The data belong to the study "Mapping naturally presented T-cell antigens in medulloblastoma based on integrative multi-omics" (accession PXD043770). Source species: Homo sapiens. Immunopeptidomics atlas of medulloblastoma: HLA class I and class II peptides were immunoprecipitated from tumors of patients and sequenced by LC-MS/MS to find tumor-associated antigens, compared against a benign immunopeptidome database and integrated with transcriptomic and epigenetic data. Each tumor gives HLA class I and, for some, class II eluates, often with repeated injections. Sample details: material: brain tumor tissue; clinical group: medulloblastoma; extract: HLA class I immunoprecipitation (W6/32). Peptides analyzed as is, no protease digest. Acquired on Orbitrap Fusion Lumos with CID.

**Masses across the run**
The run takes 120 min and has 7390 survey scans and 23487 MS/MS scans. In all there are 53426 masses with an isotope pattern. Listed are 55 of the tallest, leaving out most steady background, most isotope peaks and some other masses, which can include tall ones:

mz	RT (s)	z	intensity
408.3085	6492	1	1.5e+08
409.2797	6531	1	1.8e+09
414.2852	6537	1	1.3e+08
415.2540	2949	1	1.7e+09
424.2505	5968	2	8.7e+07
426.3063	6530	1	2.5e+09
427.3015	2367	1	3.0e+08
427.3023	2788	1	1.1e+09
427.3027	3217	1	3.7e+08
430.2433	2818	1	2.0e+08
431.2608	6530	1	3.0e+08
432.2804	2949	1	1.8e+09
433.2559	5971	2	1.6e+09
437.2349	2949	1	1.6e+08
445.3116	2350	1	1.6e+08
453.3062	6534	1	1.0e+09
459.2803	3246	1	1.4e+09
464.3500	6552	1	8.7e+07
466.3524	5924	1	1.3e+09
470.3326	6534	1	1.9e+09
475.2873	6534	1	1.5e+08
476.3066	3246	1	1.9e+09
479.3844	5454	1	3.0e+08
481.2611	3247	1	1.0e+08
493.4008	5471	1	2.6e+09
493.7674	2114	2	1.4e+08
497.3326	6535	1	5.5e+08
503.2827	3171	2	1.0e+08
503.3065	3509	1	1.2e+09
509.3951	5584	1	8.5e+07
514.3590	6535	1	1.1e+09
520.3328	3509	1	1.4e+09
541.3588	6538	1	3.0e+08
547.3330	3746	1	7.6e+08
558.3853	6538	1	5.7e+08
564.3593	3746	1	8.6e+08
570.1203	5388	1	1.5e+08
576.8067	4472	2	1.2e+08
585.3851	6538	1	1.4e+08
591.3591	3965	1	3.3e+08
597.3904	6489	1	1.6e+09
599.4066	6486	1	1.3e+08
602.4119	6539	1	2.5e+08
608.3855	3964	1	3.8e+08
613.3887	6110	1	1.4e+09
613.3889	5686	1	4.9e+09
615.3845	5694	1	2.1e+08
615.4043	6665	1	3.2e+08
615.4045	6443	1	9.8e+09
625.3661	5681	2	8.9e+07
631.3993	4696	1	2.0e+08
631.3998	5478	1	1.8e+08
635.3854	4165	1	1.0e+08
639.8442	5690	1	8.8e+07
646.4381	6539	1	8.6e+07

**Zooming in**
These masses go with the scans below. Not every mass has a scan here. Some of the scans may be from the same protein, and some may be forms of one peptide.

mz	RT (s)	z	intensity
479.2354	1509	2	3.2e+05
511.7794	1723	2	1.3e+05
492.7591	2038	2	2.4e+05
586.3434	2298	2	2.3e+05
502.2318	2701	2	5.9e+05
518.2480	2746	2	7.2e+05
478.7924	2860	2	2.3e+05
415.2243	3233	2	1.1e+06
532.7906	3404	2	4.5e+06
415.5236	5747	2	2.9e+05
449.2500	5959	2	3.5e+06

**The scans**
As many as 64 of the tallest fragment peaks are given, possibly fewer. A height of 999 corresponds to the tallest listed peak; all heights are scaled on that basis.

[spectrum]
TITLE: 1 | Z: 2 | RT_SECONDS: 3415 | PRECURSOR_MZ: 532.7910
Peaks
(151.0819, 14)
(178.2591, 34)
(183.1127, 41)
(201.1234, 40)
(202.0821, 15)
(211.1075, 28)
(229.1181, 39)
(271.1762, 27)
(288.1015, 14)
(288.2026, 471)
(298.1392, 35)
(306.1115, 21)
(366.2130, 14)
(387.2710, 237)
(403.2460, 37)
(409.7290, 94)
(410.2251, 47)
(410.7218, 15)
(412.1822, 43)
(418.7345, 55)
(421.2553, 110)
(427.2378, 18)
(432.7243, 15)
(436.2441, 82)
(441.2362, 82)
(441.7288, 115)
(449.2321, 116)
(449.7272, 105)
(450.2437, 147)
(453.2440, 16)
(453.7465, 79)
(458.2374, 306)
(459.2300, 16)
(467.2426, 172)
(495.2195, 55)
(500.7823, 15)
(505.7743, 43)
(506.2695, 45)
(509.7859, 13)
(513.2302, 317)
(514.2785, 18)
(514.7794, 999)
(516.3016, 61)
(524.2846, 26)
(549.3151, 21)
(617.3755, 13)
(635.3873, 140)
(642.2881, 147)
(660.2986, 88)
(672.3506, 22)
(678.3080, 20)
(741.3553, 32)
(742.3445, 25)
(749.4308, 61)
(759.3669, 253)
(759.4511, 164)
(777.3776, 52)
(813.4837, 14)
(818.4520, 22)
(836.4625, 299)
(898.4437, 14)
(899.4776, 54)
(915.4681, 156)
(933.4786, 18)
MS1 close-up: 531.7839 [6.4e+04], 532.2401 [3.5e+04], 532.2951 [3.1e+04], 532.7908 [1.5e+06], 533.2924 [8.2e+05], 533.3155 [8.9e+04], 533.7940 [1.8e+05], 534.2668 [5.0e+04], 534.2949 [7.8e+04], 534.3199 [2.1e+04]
Fragment annotation:
y2 288.2026
y3 387.2710
y5 635.3873
y6 749.4308
y7 836.4625
y7 2+ 418.7345
b2 229.1181
b6 678.3080
b7 777.3776
b8 933.4786
b8 2+ 467.2426
y2-NH3 271.1762
y5-H2O 617.3755
y6-H2O 2+ 366.2130
y7-H2O 818.4520
y7-H2O 2+ 409.7290
y7-NH3 2+ 410.2251
b2-H2O 211.1075
b3-H2O 298.1392
b4-H2O 412.1822
b5-H2O 513.2302
b6-H2O 660.2986
b7-H2O 759.3669
b8-H2O 915.4681
b8-H2O 2+ 458.2374
a2 201.1234
int. SN 202.0821
int. FVR 403.2460
Best hit: EVSNTFVRL
Est. probability: 99%
Runners-up: none in contention
From: DNA-directed RNA polymerase III subunit RPC3 (POLR3C, Q9BUI4)
Probably mixed in: GTM(ox)PLRNIF (2+, m/z 532.78): b3 306.1115, y4 549.3151, b6 672.3506, y6 759.4511, b8 899.4776

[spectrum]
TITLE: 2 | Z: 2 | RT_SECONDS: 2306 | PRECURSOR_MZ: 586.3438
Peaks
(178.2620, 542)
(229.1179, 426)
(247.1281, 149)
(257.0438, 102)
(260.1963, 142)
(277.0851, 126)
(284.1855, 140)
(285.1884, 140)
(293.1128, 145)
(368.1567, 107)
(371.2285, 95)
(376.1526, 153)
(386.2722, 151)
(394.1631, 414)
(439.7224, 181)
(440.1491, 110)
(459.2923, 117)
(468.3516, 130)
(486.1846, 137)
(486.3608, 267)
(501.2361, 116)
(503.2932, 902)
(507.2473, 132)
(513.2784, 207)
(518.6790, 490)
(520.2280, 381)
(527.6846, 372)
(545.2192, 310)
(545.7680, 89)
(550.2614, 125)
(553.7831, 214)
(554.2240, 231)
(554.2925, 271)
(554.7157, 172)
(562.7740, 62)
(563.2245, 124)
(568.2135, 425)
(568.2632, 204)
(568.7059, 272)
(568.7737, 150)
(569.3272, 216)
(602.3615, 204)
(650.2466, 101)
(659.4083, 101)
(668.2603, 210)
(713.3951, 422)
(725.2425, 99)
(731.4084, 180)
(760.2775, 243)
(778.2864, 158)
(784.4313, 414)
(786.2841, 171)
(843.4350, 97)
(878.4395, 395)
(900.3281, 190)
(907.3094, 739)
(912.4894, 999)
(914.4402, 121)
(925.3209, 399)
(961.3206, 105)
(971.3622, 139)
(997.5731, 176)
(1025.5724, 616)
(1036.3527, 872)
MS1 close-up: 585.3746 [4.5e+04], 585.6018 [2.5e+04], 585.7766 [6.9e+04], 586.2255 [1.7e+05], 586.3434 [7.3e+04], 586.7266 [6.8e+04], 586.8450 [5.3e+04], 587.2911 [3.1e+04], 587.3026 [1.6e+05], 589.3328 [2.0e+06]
Fragment annotation:
y2 260.1963
y4 459.2923
y6 659.4083
b4 513.2784
b6 713.3951
b7 784.4313
b8 912.4894
b9 1025.5724
y3-NH3 371.2285
y9-H2O 997.5731
Best hit: RINESLAQLK
Est. probability: 99%
Runners-up: none in contention
From: Transcription factor HES-4 (HES4, Q9HCC6)

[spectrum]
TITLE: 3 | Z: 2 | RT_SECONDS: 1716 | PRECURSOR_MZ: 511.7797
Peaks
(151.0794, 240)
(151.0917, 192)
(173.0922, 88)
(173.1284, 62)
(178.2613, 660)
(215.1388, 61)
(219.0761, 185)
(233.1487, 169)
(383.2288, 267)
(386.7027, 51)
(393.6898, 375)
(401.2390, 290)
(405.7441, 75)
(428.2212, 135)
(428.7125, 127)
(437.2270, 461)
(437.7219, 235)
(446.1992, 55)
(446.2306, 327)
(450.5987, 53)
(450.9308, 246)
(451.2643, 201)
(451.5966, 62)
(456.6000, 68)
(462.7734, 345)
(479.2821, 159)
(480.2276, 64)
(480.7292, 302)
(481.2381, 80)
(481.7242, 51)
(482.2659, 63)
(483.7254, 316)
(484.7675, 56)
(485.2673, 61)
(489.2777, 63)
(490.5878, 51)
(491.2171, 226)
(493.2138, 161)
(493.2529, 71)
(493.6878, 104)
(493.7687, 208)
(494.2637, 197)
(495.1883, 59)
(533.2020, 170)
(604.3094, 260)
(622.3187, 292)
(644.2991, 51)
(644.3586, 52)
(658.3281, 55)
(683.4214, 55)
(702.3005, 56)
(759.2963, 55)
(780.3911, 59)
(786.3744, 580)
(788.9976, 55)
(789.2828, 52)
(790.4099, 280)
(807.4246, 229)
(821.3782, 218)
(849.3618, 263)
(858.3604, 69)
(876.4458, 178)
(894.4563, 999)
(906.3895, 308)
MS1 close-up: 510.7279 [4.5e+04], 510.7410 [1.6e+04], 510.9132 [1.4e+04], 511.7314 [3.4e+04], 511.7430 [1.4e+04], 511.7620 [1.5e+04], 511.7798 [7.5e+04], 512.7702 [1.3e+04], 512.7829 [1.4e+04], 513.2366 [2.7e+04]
Fragment annotation:
y2 233.1487
y4 401.2390
y6 644.3586
y7 807.4246
y8 894.4563
b5 622.3187
b7 790.4099
b8 2+ 446.2306
y2-H2O 215.1388
y4-H2O 383.2288
y8-H2O 876.4458
b4-H2O 489.2777
b5-H2O 604.3094
b7-H2O 2+ 386.7027
b8-H2O 2+ 437.2270
b8-NH3 2+ 437.7219
Best hit: KSYKDPATL
Est. probability: 99%
Runners-up: none in contention
From: Hypermethylated in cancer 1 protein (HIC1, Q14526)

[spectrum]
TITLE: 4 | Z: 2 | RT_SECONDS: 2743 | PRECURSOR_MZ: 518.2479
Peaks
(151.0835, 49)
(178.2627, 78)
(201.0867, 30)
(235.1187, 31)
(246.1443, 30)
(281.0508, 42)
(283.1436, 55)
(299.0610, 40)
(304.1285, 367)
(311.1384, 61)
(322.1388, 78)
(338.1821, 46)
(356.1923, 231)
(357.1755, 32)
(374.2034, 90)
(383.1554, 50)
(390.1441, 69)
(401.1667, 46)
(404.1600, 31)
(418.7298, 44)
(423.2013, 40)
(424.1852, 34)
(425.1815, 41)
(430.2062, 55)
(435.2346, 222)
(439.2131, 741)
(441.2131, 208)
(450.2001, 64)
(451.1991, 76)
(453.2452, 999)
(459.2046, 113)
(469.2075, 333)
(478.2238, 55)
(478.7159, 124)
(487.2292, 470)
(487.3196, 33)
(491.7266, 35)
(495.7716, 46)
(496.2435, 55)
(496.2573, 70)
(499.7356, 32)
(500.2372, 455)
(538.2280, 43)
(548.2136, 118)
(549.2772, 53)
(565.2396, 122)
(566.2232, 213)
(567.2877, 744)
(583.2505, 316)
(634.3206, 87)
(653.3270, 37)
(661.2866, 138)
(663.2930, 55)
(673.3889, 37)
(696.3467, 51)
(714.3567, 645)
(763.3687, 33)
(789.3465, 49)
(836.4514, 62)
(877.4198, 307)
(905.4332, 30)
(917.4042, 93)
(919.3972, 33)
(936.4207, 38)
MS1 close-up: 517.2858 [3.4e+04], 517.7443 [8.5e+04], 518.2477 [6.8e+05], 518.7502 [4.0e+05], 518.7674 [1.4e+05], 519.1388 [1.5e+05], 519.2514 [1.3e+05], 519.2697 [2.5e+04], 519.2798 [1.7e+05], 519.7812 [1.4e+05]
Fragment annotation:
y3 356.1923
y4 453.2452
y5 567.2877
y6 714.3567
y7 877.4198
y7 2+ 439.2131
b3 322.1388
b4 469.2075
b5 583.2505
y3-H2O 338.1821
y4-H2O 435.2346
y5-H2O 549.2772
y6-H2O 696.3467
y7-H2O 2+ 430.2062
b3-H2O 304.1285
b4-H2O 451.1991
b5-H2O 565.2396
b5-NH3 566.2232
a4 441.2131
int. PH 235.1187
int. YF-CO 283.1436
int. YF 311.1384
int. YFN 425.1815
Best hit: GTYFNPHTV
Est. probability: 99%
Runners-up: none in contention
From: tRNA wybutosine-synthesizing protein 4 (LCMT2, O60294)
Probably mixed in: EAAELM(ox)QQV (2+, m/z 517.74): b2 201.0867, y2 246.1443, y3 374.2034, b4 401.1667, y5 634.3206, b6 661.2866, y6 763.3687, b7 789.3465, y8 905.4332, b8 917.4042

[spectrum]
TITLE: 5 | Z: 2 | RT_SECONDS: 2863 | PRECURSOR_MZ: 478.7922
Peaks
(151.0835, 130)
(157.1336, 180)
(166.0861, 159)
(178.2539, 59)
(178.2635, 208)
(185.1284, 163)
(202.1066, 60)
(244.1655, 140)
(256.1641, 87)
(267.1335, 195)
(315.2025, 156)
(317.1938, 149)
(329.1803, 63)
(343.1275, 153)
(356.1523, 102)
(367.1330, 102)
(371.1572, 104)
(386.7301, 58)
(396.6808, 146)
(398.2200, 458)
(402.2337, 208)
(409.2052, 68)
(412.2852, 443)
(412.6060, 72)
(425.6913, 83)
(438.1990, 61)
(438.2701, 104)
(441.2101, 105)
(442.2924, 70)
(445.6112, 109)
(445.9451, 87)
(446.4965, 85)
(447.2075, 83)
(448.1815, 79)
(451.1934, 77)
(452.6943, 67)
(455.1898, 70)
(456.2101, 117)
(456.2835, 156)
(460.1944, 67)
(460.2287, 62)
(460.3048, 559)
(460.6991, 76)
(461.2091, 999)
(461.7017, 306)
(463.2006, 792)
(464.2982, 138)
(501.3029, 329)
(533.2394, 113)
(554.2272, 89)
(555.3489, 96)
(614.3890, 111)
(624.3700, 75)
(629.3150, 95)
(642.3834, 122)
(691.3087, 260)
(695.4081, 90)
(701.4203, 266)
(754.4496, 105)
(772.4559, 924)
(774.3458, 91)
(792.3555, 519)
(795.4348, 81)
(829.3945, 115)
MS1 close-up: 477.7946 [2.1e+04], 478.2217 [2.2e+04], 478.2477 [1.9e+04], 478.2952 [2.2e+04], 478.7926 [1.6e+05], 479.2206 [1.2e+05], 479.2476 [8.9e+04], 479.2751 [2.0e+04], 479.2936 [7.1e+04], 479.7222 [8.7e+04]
Fragment annotation:
y2 244.1655
y3 315.2025
y4 402.2337
y5 501.3029
y6 614.3890
y7 701.4203
y8 772.4559
y8 2+ 386.7301
b2 185.1284
b3 256.1641
b5 456.2835
b6 555.3489
b7 642.3834
y8-H2O 754.4496
b5-H2O 438.2701
b7-H2O 624.3700
b8-H2O 695.4081
a2 157.1336
Best hit: ALASLVSAPK
Est. probability: 99%
Runners-up: none in contention
From: Solute carrier family 12 member 1 (SLC12A1, Q13621) (or a close relative)

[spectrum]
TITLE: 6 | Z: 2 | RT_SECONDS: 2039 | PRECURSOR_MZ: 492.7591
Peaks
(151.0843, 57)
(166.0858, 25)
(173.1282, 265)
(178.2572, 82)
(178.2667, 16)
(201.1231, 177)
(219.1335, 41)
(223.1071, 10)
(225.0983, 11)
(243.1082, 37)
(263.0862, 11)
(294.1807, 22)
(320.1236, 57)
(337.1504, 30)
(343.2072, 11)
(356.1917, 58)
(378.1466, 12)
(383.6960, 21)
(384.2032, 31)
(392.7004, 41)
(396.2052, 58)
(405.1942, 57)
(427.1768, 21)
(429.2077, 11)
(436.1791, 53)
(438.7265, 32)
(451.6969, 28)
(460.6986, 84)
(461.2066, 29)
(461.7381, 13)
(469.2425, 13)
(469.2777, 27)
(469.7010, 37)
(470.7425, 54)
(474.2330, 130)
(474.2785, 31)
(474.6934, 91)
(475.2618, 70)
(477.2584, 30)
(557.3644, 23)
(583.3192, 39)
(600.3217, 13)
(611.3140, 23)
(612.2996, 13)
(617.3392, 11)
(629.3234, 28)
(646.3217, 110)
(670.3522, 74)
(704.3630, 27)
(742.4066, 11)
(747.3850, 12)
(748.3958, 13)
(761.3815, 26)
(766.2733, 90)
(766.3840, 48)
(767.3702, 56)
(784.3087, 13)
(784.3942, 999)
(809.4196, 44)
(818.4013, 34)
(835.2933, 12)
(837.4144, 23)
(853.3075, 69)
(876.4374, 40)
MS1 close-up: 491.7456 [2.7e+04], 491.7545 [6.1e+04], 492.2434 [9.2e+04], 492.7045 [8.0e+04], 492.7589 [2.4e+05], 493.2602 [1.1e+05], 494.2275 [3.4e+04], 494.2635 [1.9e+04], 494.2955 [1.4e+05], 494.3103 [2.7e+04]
Fragment annotation:
y2 243.1082
y3 356.1917
y4 469.2777
y5 583.3192
y6 670.3522
y7 784.3942
y7 2+ 392.7004
b2 201.1231
b6 629.3234
b7 742.4066
y2-H2O 225.0983
y7-H2O 766.3840
y7-NH3 767.3702
y7-H2O 2+ 383.6960
b6-H2O 611.3140
b6-NH3 612.2996
a2 173.1282
int. NSNL 429.2077
Best hit: TVNSNLISH
Est. probability: 99%
Runners-up: none in contention
From: Zinc finger protein 3 (ZNF3, P17036)

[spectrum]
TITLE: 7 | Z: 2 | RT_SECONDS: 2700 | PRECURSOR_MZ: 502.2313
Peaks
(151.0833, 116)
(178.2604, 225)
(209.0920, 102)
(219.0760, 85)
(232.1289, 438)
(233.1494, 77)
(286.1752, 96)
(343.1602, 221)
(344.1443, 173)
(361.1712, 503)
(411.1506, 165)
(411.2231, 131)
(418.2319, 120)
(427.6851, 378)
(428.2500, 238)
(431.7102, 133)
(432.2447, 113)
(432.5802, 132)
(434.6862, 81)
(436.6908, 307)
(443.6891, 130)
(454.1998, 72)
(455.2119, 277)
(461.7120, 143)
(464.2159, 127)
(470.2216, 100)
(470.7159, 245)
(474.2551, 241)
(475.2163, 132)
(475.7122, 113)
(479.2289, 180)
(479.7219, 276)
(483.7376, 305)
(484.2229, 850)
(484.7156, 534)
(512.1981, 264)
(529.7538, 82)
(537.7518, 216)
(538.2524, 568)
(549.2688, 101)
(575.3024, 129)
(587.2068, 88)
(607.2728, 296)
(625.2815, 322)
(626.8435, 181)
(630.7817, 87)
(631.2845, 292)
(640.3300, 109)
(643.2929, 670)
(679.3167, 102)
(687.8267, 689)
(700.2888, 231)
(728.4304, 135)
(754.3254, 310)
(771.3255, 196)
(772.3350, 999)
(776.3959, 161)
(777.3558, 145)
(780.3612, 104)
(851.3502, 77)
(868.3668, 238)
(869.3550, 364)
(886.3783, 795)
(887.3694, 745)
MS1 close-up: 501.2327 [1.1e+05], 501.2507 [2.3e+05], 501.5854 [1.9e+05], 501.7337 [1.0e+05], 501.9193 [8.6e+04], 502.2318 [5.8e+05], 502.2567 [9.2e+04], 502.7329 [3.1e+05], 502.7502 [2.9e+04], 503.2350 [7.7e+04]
Fragment annotation:
y2 232.1289
y3 361.1712
y4 474.2551
y5 575.3024
y7 777.3558
b6 643.2929
b7 772.3350
b8 886.3783
y3-H2O 343.1602
y3-NH3 344.1443
b2-H2O 209.0920
b4-H2O 411.1506
b5-H2O 512.1981
b6-H2O 625.2815
b7-H2O 754.3254
b8-H2O 868.3668
b8-NH3 869.3550
Best hit: EPSDTIENV
Est. probability: 99%
Runners-up: none in contention
From: Ubiquitin-ribosomal protein eS31 fusion protein (RPS27A, P62979) (or a close relative)

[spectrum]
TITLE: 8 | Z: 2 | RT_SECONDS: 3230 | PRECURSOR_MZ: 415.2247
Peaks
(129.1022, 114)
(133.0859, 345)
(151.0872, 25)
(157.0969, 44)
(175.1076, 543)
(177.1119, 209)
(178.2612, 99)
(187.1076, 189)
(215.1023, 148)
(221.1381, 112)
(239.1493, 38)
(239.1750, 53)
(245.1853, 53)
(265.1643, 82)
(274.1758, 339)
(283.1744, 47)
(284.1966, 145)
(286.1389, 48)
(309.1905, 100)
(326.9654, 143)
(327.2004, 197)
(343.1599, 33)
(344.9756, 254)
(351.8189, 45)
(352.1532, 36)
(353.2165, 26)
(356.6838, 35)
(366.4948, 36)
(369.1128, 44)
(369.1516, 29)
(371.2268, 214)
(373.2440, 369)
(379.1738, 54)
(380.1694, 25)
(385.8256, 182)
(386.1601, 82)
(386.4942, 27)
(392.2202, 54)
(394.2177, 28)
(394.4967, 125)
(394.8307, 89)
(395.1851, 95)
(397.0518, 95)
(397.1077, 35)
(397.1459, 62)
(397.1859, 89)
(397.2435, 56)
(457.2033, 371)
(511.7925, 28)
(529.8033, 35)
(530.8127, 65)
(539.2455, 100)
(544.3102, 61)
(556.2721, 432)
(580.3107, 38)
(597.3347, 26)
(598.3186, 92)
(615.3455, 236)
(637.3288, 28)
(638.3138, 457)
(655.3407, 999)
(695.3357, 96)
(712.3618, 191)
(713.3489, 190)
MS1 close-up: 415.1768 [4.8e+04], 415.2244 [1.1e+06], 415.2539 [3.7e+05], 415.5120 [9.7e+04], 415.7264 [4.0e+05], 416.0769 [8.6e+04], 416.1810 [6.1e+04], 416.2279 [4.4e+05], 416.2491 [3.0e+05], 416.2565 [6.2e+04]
Fragment annotation:
y2 175.1076
y3 274.1758
y4 373.2440
y6 544.3102
y7 615.3455
b2 215.1023
b3 286.1389
b4 343.1599
b5 457.2033
b6 556.2721
b7 655.3407
b8 712.3618
y2-H2O 157.0969
y7-NH3 598.3186
b6-NH3 539.2455
b7-H2O 637.3288
b7-NH3 638.3138
b8-NH3 695.3357
a2 187.1076
Best hit: DVAGNVVGV
Est. probability: 99%
Runners-up: none in contention
From: ER membrane protein complex subunit 10 (EMC10, Q5UCC4)

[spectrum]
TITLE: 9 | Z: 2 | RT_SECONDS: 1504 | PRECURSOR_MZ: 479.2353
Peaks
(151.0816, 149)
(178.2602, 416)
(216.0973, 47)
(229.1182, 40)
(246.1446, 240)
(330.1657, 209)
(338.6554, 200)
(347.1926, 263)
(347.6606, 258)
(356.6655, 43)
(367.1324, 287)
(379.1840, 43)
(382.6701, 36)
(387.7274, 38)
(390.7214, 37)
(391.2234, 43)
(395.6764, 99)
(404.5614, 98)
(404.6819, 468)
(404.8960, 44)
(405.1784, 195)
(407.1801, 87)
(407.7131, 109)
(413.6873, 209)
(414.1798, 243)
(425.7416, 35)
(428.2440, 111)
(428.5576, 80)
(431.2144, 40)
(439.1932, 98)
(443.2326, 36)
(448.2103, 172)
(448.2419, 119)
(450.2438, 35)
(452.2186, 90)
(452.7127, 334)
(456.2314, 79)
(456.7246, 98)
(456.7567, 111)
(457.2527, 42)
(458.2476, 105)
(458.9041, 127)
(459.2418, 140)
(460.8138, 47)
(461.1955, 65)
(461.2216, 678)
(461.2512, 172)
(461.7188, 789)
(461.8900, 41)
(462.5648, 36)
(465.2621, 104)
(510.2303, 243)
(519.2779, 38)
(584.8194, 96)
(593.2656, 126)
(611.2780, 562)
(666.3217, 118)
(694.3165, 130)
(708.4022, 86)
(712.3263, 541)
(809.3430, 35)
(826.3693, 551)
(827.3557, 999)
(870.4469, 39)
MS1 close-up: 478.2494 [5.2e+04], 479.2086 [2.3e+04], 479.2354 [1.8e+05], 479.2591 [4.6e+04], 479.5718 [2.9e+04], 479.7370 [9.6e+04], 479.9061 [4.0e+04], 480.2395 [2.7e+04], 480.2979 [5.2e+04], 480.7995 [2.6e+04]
Fragment annotation:
y2 246.1446
y3 347.1926
y4 448.2419
y5 519.2779
b4 439.1932
b5 510.2303
b6 611.2780
b7 712.3263
b7 2+ 356.6655
b8 826.3693
b8 2+ 413.6873
y2-NH3 229.1182
y3-NH3 330.1657
y4-NH3 431.2144
b6-H2O 593.2656
b7-H2O 694.3165
b7-H2O 2+ 347.6606
b8-NH3 809.3430
b8-H2O 2+ 404.6819
b8-NH3 2+ 405.1784
Best hit: HTAEATTNL
Est. probability: 99%
Runners-up: none in contention
From: IgGFc-binding protein (FCGBP, Q9Y6R7)

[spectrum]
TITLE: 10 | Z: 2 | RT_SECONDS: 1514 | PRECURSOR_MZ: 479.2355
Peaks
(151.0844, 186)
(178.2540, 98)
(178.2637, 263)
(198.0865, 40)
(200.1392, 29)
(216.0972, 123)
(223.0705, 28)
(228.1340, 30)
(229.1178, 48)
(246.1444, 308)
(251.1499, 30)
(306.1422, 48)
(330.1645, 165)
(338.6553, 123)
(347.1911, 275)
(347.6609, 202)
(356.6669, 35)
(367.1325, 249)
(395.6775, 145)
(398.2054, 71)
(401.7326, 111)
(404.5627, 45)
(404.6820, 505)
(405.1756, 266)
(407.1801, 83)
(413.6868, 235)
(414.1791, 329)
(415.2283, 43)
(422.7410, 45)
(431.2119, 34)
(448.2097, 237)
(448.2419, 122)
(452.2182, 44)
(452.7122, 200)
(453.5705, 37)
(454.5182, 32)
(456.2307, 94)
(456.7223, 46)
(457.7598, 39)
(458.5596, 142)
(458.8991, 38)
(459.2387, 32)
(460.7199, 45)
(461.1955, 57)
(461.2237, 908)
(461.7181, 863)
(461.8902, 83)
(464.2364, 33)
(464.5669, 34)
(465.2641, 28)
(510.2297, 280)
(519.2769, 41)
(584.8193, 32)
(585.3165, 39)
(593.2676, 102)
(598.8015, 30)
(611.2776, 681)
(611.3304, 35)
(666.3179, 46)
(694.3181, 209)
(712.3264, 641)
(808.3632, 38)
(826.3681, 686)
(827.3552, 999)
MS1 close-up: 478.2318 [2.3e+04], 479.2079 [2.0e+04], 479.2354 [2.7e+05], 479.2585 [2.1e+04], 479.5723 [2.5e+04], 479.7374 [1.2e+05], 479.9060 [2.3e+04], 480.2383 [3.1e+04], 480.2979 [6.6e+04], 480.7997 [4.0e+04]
The same precursor as scan 9 and at about the same time. Recurring here: scan 9's b7, b7 2+, b8, b8 2+, y2, y3, y4 and y5.
Fragment annotation:
y2 246.1444
y3 347.1911
y4 448.2419
y5 519.2769
b5 510.2297
b6 611.2776
b6 2+ 306.1422
b7 712.3264
b7 2+ 356.6669
b8 826.3681
b8 2+ 413.6868
y2-H2O 228.1340
y2-NH3 229.1178
y3-NH3 330.1645
y4-NH3 431.2119
b6-H2O 593.2676
b7-H2O 694.3181
b7-H2O 2+ 347.6609
b8-H2O 808.3632
b8-H2O 2+ 404.6820
b8-NH3 2+ 405.1756
int. TN-H2O 198.0865
int. TN 216.0972
Best hit: HTAEATTNL
Est. probability: 99%
Runners-up: none in contention
From: IgGFc-binding protein (FCGBP, Q9Y6R7)

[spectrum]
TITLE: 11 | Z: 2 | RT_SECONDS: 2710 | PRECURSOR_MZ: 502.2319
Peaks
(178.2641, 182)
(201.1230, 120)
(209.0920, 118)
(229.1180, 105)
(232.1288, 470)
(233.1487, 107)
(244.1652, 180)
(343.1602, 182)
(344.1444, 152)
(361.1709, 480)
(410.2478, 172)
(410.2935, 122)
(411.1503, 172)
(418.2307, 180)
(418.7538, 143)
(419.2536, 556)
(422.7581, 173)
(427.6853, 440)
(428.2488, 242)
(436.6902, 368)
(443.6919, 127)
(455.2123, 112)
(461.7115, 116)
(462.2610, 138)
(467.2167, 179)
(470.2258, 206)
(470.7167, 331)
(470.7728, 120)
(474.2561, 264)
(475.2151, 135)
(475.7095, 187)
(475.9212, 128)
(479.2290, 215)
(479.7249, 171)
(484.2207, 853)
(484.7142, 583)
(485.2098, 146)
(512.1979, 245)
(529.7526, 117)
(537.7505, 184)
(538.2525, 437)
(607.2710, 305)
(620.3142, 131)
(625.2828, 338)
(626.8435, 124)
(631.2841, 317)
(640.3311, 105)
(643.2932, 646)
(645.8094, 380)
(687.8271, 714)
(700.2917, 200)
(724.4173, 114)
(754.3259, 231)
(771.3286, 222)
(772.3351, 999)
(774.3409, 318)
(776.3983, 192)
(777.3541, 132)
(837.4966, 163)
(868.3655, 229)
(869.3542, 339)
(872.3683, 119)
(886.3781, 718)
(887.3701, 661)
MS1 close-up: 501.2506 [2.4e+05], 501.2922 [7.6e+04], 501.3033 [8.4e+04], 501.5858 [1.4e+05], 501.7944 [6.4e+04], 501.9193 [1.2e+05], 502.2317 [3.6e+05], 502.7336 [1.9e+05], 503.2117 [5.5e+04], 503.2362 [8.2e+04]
The same precursor as scan 7 and at about the same time. Shared peaks include scan 7's b6, b7, b8, y2, y3, y4 and y7.
Fragment annotation:
y2 232.1288
y3 361.1709
y4 474.2561
y7 777.3541
b6 643.2932
b7 772.3351
b8 886.3781
y3-H2O 343.1602
y3-NH3 344.1444
b2-H2O 209.0920
b4-H2O 411.1503
b5-H2O 512.1979
b6-H2O 625.2828
b7-H2O 754.3259
b8-H2O 868.3655
b8-NH3 869.3542
Best hit: EPSDTIENV
Est. probability: 99%
Runners-up: none in contention
From: Ubiquitin-ribosomal protein eS31 fusion protein (RPS27A, P62979) (or a close relative)

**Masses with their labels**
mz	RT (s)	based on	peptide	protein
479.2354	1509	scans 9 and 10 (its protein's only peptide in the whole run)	HTAEATTNL	FCGBP (rests on one peptide)
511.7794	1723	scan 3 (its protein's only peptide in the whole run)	KSYKDPATL	HIC1 (rests on one peptide)
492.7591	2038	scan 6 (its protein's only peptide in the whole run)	TVNSNLISH	ZNF3 (rests on one peptide)
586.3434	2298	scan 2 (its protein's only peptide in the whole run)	RINESLAQLK	HES4 (rests on one peptide)
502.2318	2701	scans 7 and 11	EPSDTIENV	RPS27A (or a close relative)
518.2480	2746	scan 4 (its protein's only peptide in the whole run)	GTYFNPHTV	LCMT2 (rests on one peptide)
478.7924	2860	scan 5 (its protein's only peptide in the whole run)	ALASLVSAPK	SLC12A1 (or a close relative) (rests on one peptide)
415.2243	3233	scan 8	DVAGNVVGV	EMC10
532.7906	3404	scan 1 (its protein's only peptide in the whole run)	EVSNTFVRL	POLR3C (rests on one peptide)
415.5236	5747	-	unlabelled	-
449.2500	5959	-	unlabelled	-